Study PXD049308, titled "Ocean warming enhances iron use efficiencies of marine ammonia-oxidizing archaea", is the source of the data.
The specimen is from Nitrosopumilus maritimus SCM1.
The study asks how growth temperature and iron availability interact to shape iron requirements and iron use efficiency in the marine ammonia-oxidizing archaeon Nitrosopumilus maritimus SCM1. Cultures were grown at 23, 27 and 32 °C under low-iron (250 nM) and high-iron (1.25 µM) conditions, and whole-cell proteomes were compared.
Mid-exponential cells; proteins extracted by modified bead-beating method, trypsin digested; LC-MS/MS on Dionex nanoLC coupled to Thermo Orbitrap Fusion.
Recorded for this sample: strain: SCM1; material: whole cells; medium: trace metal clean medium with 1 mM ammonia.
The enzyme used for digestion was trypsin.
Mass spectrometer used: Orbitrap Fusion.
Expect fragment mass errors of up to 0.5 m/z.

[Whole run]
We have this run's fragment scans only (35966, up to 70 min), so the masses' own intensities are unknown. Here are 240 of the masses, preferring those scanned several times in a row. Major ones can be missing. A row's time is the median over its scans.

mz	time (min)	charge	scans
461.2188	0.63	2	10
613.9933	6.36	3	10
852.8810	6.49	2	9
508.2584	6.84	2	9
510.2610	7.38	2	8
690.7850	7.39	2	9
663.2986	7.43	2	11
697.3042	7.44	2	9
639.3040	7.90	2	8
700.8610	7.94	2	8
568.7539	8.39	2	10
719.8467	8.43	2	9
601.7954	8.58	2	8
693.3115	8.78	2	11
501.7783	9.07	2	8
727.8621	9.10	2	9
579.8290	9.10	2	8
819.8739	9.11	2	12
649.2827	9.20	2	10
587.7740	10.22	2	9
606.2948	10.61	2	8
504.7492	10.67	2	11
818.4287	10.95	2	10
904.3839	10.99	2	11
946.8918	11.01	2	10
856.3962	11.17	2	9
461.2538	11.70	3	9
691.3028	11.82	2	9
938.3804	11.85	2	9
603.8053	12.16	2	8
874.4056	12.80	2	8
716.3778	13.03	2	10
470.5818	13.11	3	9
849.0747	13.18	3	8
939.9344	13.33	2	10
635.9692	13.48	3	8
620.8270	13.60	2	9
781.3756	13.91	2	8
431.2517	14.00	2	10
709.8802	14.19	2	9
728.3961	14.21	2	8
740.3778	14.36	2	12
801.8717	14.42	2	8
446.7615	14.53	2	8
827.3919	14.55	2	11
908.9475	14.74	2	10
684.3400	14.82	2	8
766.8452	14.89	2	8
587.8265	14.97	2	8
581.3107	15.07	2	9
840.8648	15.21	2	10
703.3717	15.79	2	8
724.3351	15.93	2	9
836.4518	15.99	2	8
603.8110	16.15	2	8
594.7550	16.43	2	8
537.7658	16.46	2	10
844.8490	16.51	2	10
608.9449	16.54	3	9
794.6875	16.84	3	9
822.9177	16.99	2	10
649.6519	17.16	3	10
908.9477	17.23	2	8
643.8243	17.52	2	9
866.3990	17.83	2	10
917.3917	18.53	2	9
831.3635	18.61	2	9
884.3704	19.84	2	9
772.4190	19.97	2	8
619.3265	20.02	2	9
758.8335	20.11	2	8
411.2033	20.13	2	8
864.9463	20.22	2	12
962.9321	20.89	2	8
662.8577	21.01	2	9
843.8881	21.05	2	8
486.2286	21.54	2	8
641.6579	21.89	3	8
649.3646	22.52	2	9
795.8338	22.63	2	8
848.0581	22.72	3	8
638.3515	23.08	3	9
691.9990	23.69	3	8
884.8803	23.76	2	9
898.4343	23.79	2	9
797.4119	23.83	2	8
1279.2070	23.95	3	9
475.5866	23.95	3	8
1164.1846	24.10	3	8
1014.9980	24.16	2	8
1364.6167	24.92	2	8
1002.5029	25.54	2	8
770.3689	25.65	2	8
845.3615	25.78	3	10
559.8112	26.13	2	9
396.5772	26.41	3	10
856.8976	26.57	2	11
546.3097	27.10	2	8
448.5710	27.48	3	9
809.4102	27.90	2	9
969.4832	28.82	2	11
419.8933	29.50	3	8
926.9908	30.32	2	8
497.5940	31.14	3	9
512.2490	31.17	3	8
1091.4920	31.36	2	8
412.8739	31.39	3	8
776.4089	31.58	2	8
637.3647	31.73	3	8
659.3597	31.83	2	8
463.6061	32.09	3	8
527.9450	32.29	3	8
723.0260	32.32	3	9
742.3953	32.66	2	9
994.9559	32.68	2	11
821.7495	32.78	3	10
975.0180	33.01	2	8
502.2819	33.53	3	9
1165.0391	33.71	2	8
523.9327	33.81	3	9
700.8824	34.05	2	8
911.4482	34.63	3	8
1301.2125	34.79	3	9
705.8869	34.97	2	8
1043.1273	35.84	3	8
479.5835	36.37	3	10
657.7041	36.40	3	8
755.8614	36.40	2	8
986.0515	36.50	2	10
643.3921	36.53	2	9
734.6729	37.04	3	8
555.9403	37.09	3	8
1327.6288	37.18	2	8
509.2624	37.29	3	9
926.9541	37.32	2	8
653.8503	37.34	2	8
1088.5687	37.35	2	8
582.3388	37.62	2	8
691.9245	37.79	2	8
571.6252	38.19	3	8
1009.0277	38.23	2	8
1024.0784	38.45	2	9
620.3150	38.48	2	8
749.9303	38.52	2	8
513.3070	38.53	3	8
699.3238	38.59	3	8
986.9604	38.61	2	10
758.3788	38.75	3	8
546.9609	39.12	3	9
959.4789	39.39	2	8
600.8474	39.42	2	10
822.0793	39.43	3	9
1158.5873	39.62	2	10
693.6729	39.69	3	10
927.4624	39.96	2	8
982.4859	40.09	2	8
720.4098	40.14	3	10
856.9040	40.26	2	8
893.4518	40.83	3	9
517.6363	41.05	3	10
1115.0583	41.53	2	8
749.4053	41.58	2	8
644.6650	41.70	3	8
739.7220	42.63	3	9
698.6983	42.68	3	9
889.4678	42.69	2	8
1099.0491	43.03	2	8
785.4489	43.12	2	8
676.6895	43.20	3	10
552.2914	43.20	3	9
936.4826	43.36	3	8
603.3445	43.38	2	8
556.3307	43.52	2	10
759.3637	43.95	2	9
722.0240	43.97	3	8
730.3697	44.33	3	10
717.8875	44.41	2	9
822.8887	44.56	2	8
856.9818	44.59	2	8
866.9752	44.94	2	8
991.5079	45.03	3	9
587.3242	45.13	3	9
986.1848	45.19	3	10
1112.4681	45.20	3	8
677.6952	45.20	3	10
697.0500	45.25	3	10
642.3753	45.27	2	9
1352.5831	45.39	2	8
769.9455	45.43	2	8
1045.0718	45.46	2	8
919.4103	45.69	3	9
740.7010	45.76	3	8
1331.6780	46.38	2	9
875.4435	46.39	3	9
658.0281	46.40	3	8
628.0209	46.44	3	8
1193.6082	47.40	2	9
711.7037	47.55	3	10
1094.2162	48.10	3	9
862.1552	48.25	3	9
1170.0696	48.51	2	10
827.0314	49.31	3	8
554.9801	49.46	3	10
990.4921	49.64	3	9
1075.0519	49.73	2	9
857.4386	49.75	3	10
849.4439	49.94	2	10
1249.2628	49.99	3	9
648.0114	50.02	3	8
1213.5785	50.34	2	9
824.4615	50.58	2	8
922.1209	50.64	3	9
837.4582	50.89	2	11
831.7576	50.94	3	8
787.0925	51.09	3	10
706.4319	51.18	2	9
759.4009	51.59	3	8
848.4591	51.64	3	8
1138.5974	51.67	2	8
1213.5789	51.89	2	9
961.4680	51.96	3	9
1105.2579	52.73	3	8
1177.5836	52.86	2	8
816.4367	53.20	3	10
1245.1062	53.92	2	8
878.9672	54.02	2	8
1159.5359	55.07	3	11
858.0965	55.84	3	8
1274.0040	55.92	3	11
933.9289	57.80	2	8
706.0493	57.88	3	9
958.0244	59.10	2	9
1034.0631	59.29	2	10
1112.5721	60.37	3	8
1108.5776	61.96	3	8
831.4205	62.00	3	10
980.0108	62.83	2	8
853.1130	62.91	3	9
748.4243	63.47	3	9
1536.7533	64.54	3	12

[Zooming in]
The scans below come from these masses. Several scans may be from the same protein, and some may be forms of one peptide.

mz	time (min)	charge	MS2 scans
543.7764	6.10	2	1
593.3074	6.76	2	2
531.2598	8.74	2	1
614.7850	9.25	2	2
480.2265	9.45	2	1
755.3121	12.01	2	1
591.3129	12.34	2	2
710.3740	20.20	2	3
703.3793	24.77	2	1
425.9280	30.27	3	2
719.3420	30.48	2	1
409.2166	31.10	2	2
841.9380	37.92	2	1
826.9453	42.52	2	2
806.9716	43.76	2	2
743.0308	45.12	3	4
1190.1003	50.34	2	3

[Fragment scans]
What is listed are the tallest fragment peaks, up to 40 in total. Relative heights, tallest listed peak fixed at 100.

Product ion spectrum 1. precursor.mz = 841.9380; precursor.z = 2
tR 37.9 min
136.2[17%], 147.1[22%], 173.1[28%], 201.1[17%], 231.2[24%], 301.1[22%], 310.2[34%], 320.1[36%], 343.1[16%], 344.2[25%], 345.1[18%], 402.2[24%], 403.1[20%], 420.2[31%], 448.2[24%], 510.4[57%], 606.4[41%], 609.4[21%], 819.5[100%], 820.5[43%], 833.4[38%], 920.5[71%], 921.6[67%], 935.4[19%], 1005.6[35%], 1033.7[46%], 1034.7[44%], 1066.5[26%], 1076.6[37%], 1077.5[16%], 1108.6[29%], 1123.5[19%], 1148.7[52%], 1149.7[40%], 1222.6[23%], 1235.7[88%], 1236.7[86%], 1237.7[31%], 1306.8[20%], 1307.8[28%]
Candidate: FGDGASDITPIVSLYK (99%)
Source protein: NH(3)-dependent NAD(+) synthetase (nadE, A9A2F1)
Labelled peaks:
- 819.5: y7
- 1235.7: y11
- 1236.7: y11 M+1
- 920.5: y8
- 510.4: y4
- 1148.7: y10
- 1033.7: y9
- 820.5: y7 M+1
- 1149.7: y10 M+1
- 320.1: b3
- 310.2: y2
- 420.2: a5
- 448.2: b5
- 147.1: y1
- 609.4: y5
- 1306.8: y12
- 136.2: imm(Y)

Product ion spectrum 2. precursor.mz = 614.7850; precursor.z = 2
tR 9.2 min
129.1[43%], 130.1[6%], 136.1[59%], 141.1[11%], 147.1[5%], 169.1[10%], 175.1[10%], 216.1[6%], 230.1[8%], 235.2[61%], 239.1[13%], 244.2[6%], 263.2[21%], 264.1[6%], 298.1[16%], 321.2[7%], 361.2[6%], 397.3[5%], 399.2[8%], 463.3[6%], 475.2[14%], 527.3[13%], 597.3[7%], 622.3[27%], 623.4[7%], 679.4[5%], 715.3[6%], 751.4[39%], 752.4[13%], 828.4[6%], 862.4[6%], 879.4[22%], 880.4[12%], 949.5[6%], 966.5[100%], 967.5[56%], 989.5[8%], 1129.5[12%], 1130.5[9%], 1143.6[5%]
Candidate: VYSQEFNGER (99%)
Source protein: Uncharacterized protein (Nmar_1594, A9A612)
Labelled peaks:
- 966.5: y8
- 235.2: a2
- 136.1: imm(Y)
- 967.5: y8 M+1
- 751.4: y6
- 622.3: y5
- 879.4: y7
- 263.2: b2
- 475.2: y4
- 752.4: y6 M+1
- 1129.5: y9
- 880.4: y7 M+1
- 175.1: y1
- 1130.5: y9 M+1
- 623.4: y5 M+1
- 361.2: y3
- 862.4: y7-NH3
- 949.5: y8-NH3

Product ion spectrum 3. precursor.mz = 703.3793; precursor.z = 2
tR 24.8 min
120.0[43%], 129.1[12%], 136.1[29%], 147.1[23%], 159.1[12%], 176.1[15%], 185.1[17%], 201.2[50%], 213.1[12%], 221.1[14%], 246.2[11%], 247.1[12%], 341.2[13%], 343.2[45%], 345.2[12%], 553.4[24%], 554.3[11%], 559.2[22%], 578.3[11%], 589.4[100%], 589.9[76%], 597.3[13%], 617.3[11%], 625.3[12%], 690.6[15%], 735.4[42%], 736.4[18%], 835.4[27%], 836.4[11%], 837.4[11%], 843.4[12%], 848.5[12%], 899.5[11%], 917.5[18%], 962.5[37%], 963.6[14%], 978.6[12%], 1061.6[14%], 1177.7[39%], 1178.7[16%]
Candidate: DIPDQFHPIPVK (99%)
Source protein: Uncharacterized protein (Nmar_1594, A9A612)
Labelled peaks:
- 589.4: y10++
- 201.2: a2
- 343.2: y3
- 120.0: imm(F)
- 1177.7: y10
- 835.4: b7-H2O
- 553.4: y5
- 147.1: y1
- 1178.7: y10 M+1
- 690.6: y6
- 129.1: y1-H2O
- 836.4: b7-H2O M+1
- 246.2: y2
- 554.3: y5 M+1

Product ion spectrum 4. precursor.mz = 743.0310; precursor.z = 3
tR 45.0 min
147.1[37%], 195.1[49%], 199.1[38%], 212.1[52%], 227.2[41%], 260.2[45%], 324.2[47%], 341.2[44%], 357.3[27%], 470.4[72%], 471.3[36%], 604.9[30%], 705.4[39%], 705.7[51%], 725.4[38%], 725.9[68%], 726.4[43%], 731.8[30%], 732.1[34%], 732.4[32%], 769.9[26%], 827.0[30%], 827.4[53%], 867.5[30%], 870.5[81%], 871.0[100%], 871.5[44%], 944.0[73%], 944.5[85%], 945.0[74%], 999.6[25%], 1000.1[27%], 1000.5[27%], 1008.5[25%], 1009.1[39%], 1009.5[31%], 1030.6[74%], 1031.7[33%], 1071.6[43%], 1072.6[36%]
Candidate: NPEFSDTIDHGFSYFPIIK (99%)
Source protein: Uncharacterized protein (Nmar_1594, A9A612)
Labelled peaks:
- 870.5: y15++
- 944.0: y16++
- 470.4: y4
- 212.1: b2
- 195.1: b2-NH3
- 324.2: b3-NH3
- 260.2: y2
- 341.2: b3
- 1071.6: y9
- 705.4: y18+++
- 147.1: y1
- 1072.6: y9 M+1
- 827.0: y14++
- 604.9: y10++
- 867.5: y7
- 769.9: y13++
- 999.6: y17-H2O++
- 1008.5: y17++

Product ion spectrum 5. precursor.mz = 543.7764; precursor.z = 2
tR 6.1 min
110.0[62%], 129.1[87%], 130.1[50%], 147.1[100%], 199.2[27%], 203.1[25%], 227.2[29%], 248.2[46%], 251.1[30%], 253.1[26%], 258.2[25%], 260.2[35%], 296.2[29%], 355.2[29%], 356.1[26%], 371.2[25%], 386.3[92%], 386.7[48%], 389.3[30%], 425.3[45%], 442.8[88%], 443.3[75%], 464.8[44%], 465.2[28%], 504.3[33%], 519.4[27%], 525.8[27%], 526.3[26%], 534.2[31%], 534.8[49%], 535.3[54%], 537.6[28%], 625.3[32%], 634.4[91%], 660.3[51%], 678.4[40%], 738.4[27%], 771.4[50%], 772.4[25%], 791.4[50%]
Candidate: SDLHDGITTK (99%)
Source protein: Uncharacterized protein (Nmar_1451, A9A3T5)
Labelled peaks:
- 147.1: y1
- 386.3: y7++
- 634.4: y6
- 442.8: y8++
- 129.1: y1-H2O
- 110.0: imm(H)
- 771.4: y7
- 534.8: p-H2O++
- 248.2: y2
- 425.3: a4
- 260.2: y5++
- 625.3: b6
- 738.4: b7
- 519.4: y5
- 772.4: y7 M+1
- 203.1: b2

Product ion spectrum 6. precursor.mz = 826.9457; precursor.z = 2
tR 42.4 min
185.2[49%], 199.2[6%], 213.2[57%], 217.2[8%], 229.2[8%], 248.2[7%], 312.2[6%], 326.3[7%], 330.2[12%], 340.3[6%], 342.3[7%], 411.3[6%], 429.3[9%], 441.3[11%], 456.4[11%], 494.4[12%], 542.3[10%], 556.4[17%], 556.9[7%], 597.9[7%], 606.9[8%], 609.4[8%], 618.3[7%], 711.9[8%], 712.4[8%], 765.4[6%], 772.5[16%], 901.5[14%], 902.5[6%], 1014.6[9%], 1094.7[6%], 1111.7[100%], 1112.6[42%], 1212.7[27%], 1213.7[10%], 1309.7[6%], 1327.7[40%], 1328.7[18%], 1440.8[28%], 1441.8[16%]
Candidate: VLLDTPLEYDFVTK (99%)
Source protein: DEAD/DEAH box helicase domain protein (Nmar_1320, A9A2H7)
Labelled peaks:
- 1111.7: y9
- 213.2: b2
- 185.2: a2
- 1112.6: y9 M+1
- 1327.7: y11
- 1440.8: y12
- 1212.7: y10
- 1328.7: y11 M+1
- 556.4: y9++
- 772.5: y6
- 1441.8: y12 M+1
- 901.5: y7
- 494.4: y4
- 330.2: y3-NH3
- 441.3: b4
- 1213.7: y10 M+1
- 542.3: b5
- 1014.6: y8
- 606.9: y10++
- 711.9: y12-H2O++
- 609.4: y5
- 597.9: y10-H2O++
- 248.2: y2
- 326.3: b3
- 1094.7: y9-NH3
- 902.5: y7 M+1
- 1309.7: y11-H2O

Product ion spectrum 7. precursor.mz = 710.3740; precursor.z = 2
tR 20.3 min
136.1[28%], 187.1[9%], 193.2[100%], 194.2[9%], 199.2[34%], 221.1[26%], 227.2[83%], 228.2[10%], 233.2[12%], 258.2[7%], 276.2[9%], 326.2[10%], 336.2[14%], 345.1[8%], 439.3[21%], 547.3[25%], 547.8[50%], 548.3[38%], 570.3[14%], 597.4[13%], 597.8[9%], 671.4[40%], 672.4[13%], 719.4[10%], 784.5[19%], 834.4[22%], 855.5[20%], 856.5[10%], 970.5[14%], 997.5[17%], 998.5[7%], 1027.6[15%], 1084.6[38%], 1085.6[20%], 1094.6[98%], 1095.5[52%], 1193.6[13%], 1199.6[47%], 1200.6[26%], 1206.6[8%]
Candidate: ILVPYDATPSSEK (99%)
Source protein: UspA domain protein (Nmar_1334, A9A2J1)
Labelled peaks:
- 1094.6: y10
- 227.2: b2
- 1095.5: y10 M+1
- 547.8: y10++
- 199.2: a2
- 136.1: imm(Y)
- 547.3: y5
- 834.4: y8
- 855.5: b8-H2O
- 997.5: y9
- 970.5: b9
- 597.4: y11++
- 1193.6: y11
- 856.5: b8-H2O M+1
- 719.4: y7
- 326.2: b3
- 276.2: y2
- 345.1: y3-H2O
- 258.2: y2-H2O
- 998.5: y9 M+1

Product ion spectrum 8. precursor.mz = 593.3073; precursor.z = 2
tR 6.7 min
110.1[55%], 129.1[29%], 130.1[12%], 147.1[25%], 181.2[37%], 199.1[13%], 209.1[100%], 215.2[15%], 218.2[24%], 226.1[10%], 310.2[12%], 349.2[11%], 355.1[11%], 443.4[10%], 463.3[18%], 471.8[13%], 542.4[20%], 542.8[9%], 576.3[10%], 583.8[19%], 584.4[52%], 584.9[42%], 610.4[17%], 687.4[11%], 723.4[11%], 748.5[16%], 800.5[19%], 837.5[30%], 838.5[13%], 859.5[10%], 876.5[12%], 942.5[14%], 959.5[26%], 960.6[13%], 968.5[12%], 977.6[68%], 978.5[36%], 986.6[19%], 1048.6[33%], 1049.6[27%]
Candidate: HATQTALNMAK (99%)
Source protein: Propanoyl-CoA C-acyltransferase (Nmar_0841, A9A5M6)
Labelled peaks:
- 209.1: b2
- 977.6: y9
- 584.4: p-H2O++
- 181.2: a2
- 978.5: y9 M+1
- 1048.6: y10
- 837.5: b8
- 129.1: y1-H2O
- 1049.6: y10 M+1
- 959.5: y9-H2O
- 147.1: y1
- 218.2: y2
- 463.3: y4
- 610.4: b6
- 748.5: y7
- 838.5: b8 M+1
- 876.5: y8
- 310.2: b3
- 968.5: b9
- 349.2: y3
- 723.4: b7
- 576.3: y5
- 859.5: y8-NH3

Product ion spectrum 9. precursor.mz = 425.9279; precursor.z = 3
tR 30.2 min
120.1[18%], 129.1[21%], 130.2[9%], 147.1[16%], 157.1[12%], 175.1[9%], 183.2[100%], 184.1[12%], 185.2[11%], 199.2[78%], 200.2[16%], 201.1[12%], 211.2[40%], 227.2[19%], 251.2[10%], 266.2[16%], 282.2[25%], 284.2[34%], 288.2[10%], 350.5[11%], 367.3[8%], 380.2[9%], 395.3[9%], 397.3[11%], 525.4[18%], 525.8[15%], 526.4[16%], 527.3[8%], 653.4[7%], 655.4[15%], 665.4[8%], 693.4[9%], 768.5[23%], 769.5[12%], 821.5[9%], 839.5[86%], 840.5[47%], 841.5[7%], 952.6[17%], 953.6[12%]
Candidate: ILPIALEELHK (99%)
Source protein: DEAD/DEAH box helicase domain protein (Nmar_1320, A9A2H7)
Labelled peaks:
- 839.5: y7
- 199.2: a2
- 840.5: y7 M+1
- 284.2: y2
- 768.5: y6
- 129.1: y1-H2O
- 227.2: b2
- 525.4: y9++
- 952.6: y8
- 266.2: y2-H2O
- 526.4: y4
- 147.1: y1
- 655.4: y5
- 769.5: y6 M+1
- 953.6: y8 M+1
- 397.3: y3
- 821.5: y7-H2O

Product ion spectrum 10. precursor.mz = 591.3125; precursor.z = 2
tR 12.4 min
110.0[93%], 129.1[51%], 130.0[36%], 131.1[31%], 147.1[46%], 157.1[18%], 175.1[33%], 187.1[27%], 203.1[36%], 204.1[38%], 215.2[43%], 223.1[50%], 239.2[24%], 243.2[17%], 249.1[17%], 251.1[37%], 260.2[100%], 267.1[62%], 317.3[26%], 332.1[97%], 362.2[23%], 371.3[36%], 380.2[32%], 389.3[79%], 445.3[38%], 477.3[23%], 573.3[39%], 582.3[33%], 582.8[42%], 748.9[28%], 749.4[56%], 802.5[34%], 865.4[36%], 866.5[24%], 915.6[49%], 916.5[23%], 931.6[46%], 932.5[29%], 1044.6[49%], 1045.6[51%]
Candidate: HEIIEDGALGK (99%)
Source protein: Glycosyl transferase family 2 (Nmar_0595, A9A362)
Labelled peaks:
- 267.1: b2
- 129.1: y1-H2O
- 223.1: y5++
- 915.6: y9
- 1044.6: y10
- 147.1: y1
- 204.1: y2
- 445.3: y5
- 865.4: b8
- 802.5: y8
- 582.3: p-H2O++
- 380.2: b3
- 187.1: y2-NH3
- 317.3: y3
- 239.2: a2
- 866.5: b8 M+1
- 362.2: b3-H2O
- 916.5: y9 M+1
- 249.1: b2-H2O

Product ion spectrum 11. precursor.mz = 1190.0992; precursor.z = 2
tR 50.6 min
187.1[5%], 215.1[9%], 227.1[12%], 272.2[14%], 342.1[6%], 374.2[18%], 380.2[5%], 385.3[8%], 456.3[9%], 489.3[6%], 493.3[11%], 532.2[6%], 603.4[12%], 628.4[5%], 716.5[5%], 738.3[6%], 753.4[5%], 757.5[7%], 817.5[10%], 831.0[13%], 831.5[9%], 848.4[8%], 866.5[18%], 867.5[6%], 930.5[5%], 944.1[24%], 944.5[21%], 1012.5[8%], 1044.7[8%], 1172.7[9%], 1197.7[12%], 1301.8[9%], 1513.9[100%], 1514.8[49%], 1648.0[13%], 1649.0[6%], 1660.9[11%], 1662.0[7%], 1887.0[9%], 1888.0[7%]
Candidate: LTYDPEFPDEQNLTLFALPR (99%)
Source protein: Uncharacterized protein (Nmar_1594, A9A612)
Labelled peaks:
- 1513.9: y13
- 1514.8: y13 M+1
- 944.1: y16++
- 866.5: b7
- 272.2: y2
- 831.0: y14++
- 603.4: y5
- 1660.9: y14
- 493.3: b4
- 817.5: y7
- 215.1: b2
- 1301.8: y11
- 1887.0: y16
- 456.3: y4
- 1172.7: y10
- 1044.7: y9
- 385.3: y3
- 848.4: b7-H2O
- 757.5: y13++
- 1888.0: y16 M+1
- 1662.0: y14 M+1
- 867.5: b7 M+1
- 716.5: y6
- 930.5: y8
- 187.1: a2

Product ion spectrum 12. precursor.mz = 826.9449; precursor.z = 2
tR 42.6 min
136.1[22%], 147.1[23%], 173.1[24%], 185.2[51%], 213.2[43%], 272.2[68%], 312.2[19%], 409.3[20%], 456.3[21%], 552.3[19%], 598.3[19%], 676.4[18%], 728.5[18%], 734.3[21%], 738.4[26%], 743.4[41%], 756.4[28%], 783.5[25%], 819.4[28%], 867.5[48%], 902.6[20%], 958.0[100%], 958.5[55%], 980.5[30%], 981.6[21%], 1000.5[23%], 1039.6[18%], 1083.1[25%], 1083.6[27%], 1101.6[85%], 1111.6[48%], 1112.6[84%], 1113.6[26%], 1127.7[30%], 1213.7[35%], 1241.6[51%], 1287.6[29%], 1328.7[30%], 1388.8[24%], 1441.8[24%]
Candidate: VLLDTPLEYDFVTK (60%)
Source protein: DEAD/DEAH box helicase domain protein (Nmar_1320, A9A2H7), if the peptide is right
Labelled peaks:
- 185.2: a2
- 1111.6: y9
- 213.2: b2
- 147.1: y1
- 136.1: imm(Y)
- 734.3: b7-H2O

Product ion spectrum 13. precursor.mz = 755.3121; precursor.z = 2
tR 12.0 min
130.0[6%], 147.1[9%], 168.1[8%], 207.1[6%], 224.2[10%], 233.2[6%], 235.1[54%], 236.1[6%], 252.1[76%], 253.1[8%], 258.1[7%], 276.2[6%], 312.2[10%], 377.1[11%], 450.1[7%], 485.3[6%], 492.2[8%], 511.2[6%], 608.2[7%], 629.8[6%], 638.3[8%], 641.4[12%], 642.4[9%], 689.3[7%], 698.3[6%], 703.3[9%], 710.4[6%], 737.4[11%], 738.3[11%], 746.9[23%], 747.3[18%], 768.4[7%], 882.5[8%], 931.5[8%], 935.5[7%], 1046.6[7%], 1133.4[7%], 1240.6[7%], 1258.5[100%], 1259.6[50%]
Candidate: NHPDDYFEDTEK (99%)
Source protein: DEAD/DEAH box helicase domain protein (Nmar_1320, A9A2H7)
Labelled peaks:
- 1258.5: y10
- 252.1: b2
- 235.1: b2-NH3
- 1259.6: y10 M+1
- 747.3: p-NH3++
- 377.1: y3
- 224.2: a2
- 147.1: y1
- 492.2: y4
- 931.5: y7
- 1133.4: b9
- 258.1: y2-H2O
- 768.4: y6
- 689.3: y11-H2O++
- 1046.6: y8
- 1240.6: y10-H2O
- 698.3: y11++
- 276.2: y2
- 629.8: y10++

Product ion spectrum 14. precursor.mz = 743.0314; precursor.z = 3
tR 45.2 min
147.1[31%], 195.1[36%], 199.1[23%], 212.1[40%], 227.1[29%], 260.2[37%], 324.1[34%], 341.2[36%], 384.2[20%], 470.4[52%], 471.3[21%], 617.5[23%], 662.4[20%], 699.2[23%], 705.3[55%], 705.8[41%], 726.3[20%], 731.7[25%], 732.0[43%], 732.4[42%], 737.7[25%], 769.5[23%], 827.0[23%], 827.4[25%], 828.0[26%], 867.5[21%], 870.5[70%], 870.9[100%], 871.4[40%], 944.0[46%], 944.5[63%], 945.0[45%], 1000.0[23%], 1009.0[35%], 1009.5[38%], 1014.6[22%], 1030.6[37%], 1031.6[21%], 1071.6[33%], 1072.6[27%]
The same precursor as scan 4 and at about the same time. The peaks in common include that scan's y4, y7, y9, y13++, y14++, y15++, y16++ and y18+++.
Candidate: NPEFSDTIDHGFSYFPIIK (99%)
Source protein: Uncharacterized protein (Nmar_1594, A9A612)
Labelled peaks:
- 870.5: y15++
- 705.3: y18+++
- 470.4: y4
- 944.0: y16++
- 212.1: b2
- 260.2: y2
- 341.2: b3
- 195.1: b2-NH3
- 324.1: b3-NH3
- 1071.6: y9
- 147.1: y1
- 1072.6: y9 M+1
- 827.4: y14++
- 617.5: y5
- 769.5: y13++
- 1014.6: y8
- 867.5: y7
- 471.3: y4 M+1
- 662.4: y11++

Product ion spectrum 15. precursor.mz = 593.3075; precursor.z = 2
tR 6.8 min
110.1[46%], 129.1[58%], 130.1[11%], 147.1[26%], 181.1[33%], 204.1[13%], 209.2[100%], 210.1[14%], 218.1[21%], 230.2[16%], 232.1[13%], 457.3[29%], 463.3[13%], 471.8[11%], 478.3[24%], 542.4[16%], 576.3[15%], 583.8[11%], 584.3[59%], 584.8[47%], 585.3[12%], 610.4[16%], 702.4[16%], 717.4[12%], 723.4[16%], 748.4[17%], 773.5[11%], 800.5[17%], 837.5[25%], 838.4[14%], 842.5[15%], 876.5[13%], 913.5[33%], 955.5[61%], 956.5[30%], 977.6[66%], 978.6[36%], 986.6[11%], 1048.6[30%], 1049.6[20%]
The same precursor as scan 8 and at about the same time. The peaks in common include that scan's y1, y2, y4, y5, y7, y8, y9 and y10.
Candidate: HATQTALNMAK (99%)
Source protein: Propanoyl-CoA C-acyltransferase (Nmar_0841, A9A5M6)
Labelled peaks:
- 209.2: b2
- 977.6: y9
- 584.3: p-H2O++
- 129.1: y1-H2O
- 978.6: y9 M+1
- 181.1: a2
- 1048.6: y10
- 147.1: y1
- 837.5: b8
- 218.1: y2
- 1049.6: y10 M+1
- 748.4: y7
- 723.4: b7
- 610.4: b6
- 576.3: y5
- 838.4: b8 M+1
- 876.5: y8
- 463.3: y4

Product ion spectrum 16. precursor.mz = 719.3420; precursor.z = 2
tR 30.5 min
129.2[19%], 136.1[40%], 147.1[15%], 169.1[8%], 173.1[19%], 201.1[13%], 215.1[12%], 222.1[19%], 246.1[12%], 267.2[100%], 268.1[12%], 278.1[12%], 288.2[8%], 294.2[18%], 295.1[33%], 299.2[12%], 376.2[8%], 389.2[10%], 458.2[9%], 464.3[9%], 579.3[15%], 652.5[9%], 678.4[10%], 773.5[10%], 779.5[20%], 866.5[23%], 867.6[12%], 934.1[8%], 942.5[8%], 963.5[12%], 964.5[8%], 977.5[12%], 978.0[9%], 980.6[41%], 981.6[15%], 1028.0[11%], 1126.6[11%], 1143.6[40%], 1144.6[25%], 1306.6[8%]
Candidate: MYYNSTVDAVFK (99%)
Source protein: UspA domain protein (Nmar_1334, A9A2J1)
Labelled peaks:
- 267.2: a2
- 980.6: y9
- 1143.6: y10
- 136.1: imm(Y)
- 295.1: b2
- 866.5: y8
- 779.5: y7
- 129.2: y1-H2O
- 294.2: y2
- 579.3: y5
- 981.6: y9 M+1
- 147.1: y1
- 867.6: y8 M+1
- 963.5: y9-NH3
- 1126.6: y10-NH3 or b10-H2O
- 678.4: y6
- 458.2: b3
- 464.3: y4
- 1306.6: y11
- 376.2: y3-NH3
- 964.5: y9-NH3 M+1

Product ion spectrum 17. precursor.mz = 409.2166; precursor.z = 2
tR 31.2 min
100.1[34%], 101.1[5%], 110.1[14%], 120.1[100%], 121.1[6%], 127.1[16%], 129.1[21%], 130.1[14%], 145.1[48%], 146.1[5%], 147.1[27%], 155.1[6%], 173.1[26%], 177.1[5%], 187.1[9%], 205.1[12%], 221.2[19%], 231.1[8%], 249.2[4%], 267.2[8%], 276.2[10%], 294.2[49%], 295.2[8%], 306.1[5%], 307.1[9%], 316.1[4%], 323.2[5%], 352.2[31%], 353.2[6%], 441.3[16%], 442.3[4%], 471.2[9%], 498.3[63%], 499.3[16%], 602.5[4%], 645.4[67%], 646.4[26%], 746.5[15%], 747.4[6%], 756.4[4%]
Candidate: ATFGFFK (99%)
Source protein: UspA domain protein (Nmar_1334, A9A2J1)
Labelled peaks:
- 120.1: imm(F)
- 645.4: y5
- 498.3: y4
- 294.2: y2
- 145.1: a2
- 147.1: y1
- 173.1: b2
- 646.4: y5 M+1
- 129.1: y1-H2O
- 499.3: y4 M+1
- 441.3: y3
- 746.5: y6
- 276.2: y2-H2O
- 747.4: y6 M+1
- 155.1: b2-H2O
- 323.2: y5++
- 442.3: y3 M+1

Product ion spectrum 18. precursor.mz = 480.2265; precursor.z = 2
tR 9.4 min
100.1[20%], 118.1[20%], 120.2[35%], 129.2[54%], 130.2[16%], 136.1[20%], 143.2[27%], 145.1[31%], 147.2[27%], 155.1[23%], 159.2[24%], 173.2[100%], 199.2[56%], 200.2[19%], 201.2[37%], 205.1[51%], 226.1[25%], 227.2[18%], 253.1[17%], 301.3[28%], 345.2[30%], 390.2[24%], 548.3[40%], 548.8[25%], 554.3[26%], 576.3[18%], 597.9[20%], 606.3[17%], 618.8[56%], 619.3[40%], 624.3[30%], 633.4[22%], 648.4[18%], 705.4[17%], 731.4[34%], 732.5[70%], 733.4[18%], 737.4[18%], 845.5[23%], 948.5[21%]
Candidate: DHSQSSISV (90%)
Source protein: Glycosyl transferase family 2 (Nmar_0595, A9A362)
Labelled peaks:
- 205.1: y2
- 624.3: b6-H2O
- 118.1: y1
- 100.1: y1-H2O
- 737.4: b7-H2O
- 253.1: b2

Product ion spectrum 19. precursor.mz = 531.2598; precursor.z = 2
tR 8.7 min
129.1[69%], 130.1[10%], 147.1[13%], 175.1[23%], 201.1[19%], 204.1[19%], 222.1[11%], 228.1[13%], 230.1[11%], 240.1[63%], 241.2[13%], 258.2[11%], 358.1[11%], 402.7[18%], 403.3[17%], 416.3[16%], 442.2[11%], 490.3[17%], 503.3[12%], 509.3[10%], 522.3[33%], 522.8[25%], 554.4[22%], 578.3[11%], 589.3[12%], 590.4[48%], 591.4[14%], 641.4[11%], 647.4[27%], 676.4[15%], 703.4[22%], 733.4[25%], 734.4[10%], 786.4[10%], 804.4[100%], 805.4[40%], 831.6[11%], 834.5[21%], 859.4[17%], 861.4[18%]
Candidate: EKPEGWMGK (95%)
Source protein: Glycosyl transferase family 2 (Nmar_0595, A9A362)
Labelled peaks:
- 804.4: y7
- 129.1: y1-H2O
- 240.1: b2-H2O
- 805.4: y7 M+1
- 522.3: p-H2O++
- 204.1: y2
- 402.7: y7++
- 147.1: y1
- 258.2: b2
- 230.1: a2
- 578.3: y5
- 786.4: y7-H2O

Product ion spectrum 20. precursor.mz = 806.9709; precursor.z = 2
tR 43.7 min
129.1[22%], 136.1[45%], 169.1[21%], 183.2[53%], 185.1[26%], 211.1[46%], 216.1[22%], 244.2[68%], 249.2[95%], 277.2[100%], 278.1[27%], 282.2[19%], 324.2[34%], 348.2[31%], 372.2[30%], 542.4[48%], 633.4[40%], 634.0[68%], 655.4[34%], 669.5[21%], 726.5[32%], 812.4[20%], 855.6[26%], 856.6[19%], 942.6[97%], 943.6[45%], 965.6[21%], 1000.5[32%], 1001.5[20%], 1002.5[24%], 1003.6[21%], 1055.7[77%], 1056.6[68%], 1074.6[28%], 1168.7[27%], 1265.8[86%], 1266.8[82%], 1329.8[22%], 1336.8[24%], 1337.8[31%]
Candidate: YLAPILSEAIGIQPK (99%)
Source protein: Propanoyl-CoA C-acyltransferase (Nmar_0841, A9A5M6)
Labelled peaks:
- 277.2: b2
- 942.6: y9
- 249.2: a2
- 1265.8: y12
- 1266.8: y12 M+1
- 1055.7: y10
- 244.2: y2
- 542.4: y5
- 943.6: y9 M+1
- 633.4: y12++
- 655.4: y6
- 726.5: y7
- 348.2: b3
- 372.2: y3
- 1168.7: y11
- 855.6: y8
- 1336.8: y13
- 129.1: y1-H2O

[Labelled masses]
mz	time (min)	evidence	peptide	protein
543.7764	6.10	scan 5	SDLHDGITTK	Uncharacterized protein (A9A3T5)
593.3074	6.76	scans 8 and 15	HATQTALNMAK	Propanoyl-CoA C-acyltransferase (A9A5M6)
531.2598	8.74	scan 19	EKPEGWMGK	Glycosyl transferase family 2 (A9A362)
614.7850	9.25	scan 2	VYSQEFNGER	Uncharacterized protein (A9A612)
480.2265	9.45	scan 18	DHSQSSISV	Glycosyl transferase family 2 (A9A362)
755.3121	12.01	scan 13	NHPDDYFEDTEK	DEAD/DEAH box helicase domain protein (A9A2H7)
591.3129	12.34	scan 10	HEIIEDGALGK	Glycosyl transferase family 2 (A9A362)
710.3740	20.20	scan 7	ILVPYDATPSSEK	UspA domain protein (A9A2J1)
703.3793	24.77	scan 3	DIPDQFHPIPVK	Uncharacterized protein (A9A612)
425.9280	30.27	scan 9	ILPIALEELHK	DEAD/DEAH box helicase domain protein (A9A2H7)
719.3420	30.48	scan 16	MYYNSTVDAVFK	UspA domain protein (A9A2J1)
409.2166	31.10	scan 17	ATFGFFK	UspA domain protein (A9A2J1)
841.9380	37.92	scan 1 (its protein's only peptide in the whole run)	FGDGASDITPIVSLYK	nadE (rests on one peptide)
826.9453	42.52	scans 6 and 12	VLLDTPLEYDFVTK	DEAD/DEAH box helicase domain protein (A9A2H7)
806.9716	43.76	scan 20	YLAPILSEAIGIQPK	Propanoyl-CoA C-acyltransferase (A9A5M6)
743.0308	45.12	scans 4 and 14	NPEFSDTIDHGFSYFPIIK	Uncharacterized protein (A9A612)
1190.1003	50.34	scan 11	LTYDPEFPDEQNLTLFALPR	Uncharacterized protein (A9A612)

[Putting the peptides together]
- Scans 2, 3, 4, 11 and 14: 4 peptides of Uncharacterized protein (Nmar_1594, A9A612). These scans cover residues 32-41, 109-120, 128-147 and 191-209 of its 221 residues.
- Scans 6, 9 and 13: 3 peptides of DEAD/DEAH box helicase domain protein (Nmar_1320, A9A2H7). These scans cover residues 454-465, 553-563 and 653-666 of its 815 residues. Scan 12 may belong here too.
- Scans 7, 16 and 17: 3 peptides of UspA domain protein (Nmar_1334, A9A2J1). These scans cover residues 10-22, 48-54 and 127-138 of its 148 residues.
- Scans 8, 15 and 20: 2 peptides of Propanoyl-CoA C-acyltransferase (Nmar_0841, A9A5M6). These scans cover residues 59-73 and 250-260 of its 371 residues.
- Scans 10, 18 and 19: 3 peptides of Glycosyl transferase family 2 (Nmar_0595, A9A362). These scans cover residues 115-123, 234-244 and 394-402 of its 402 residues.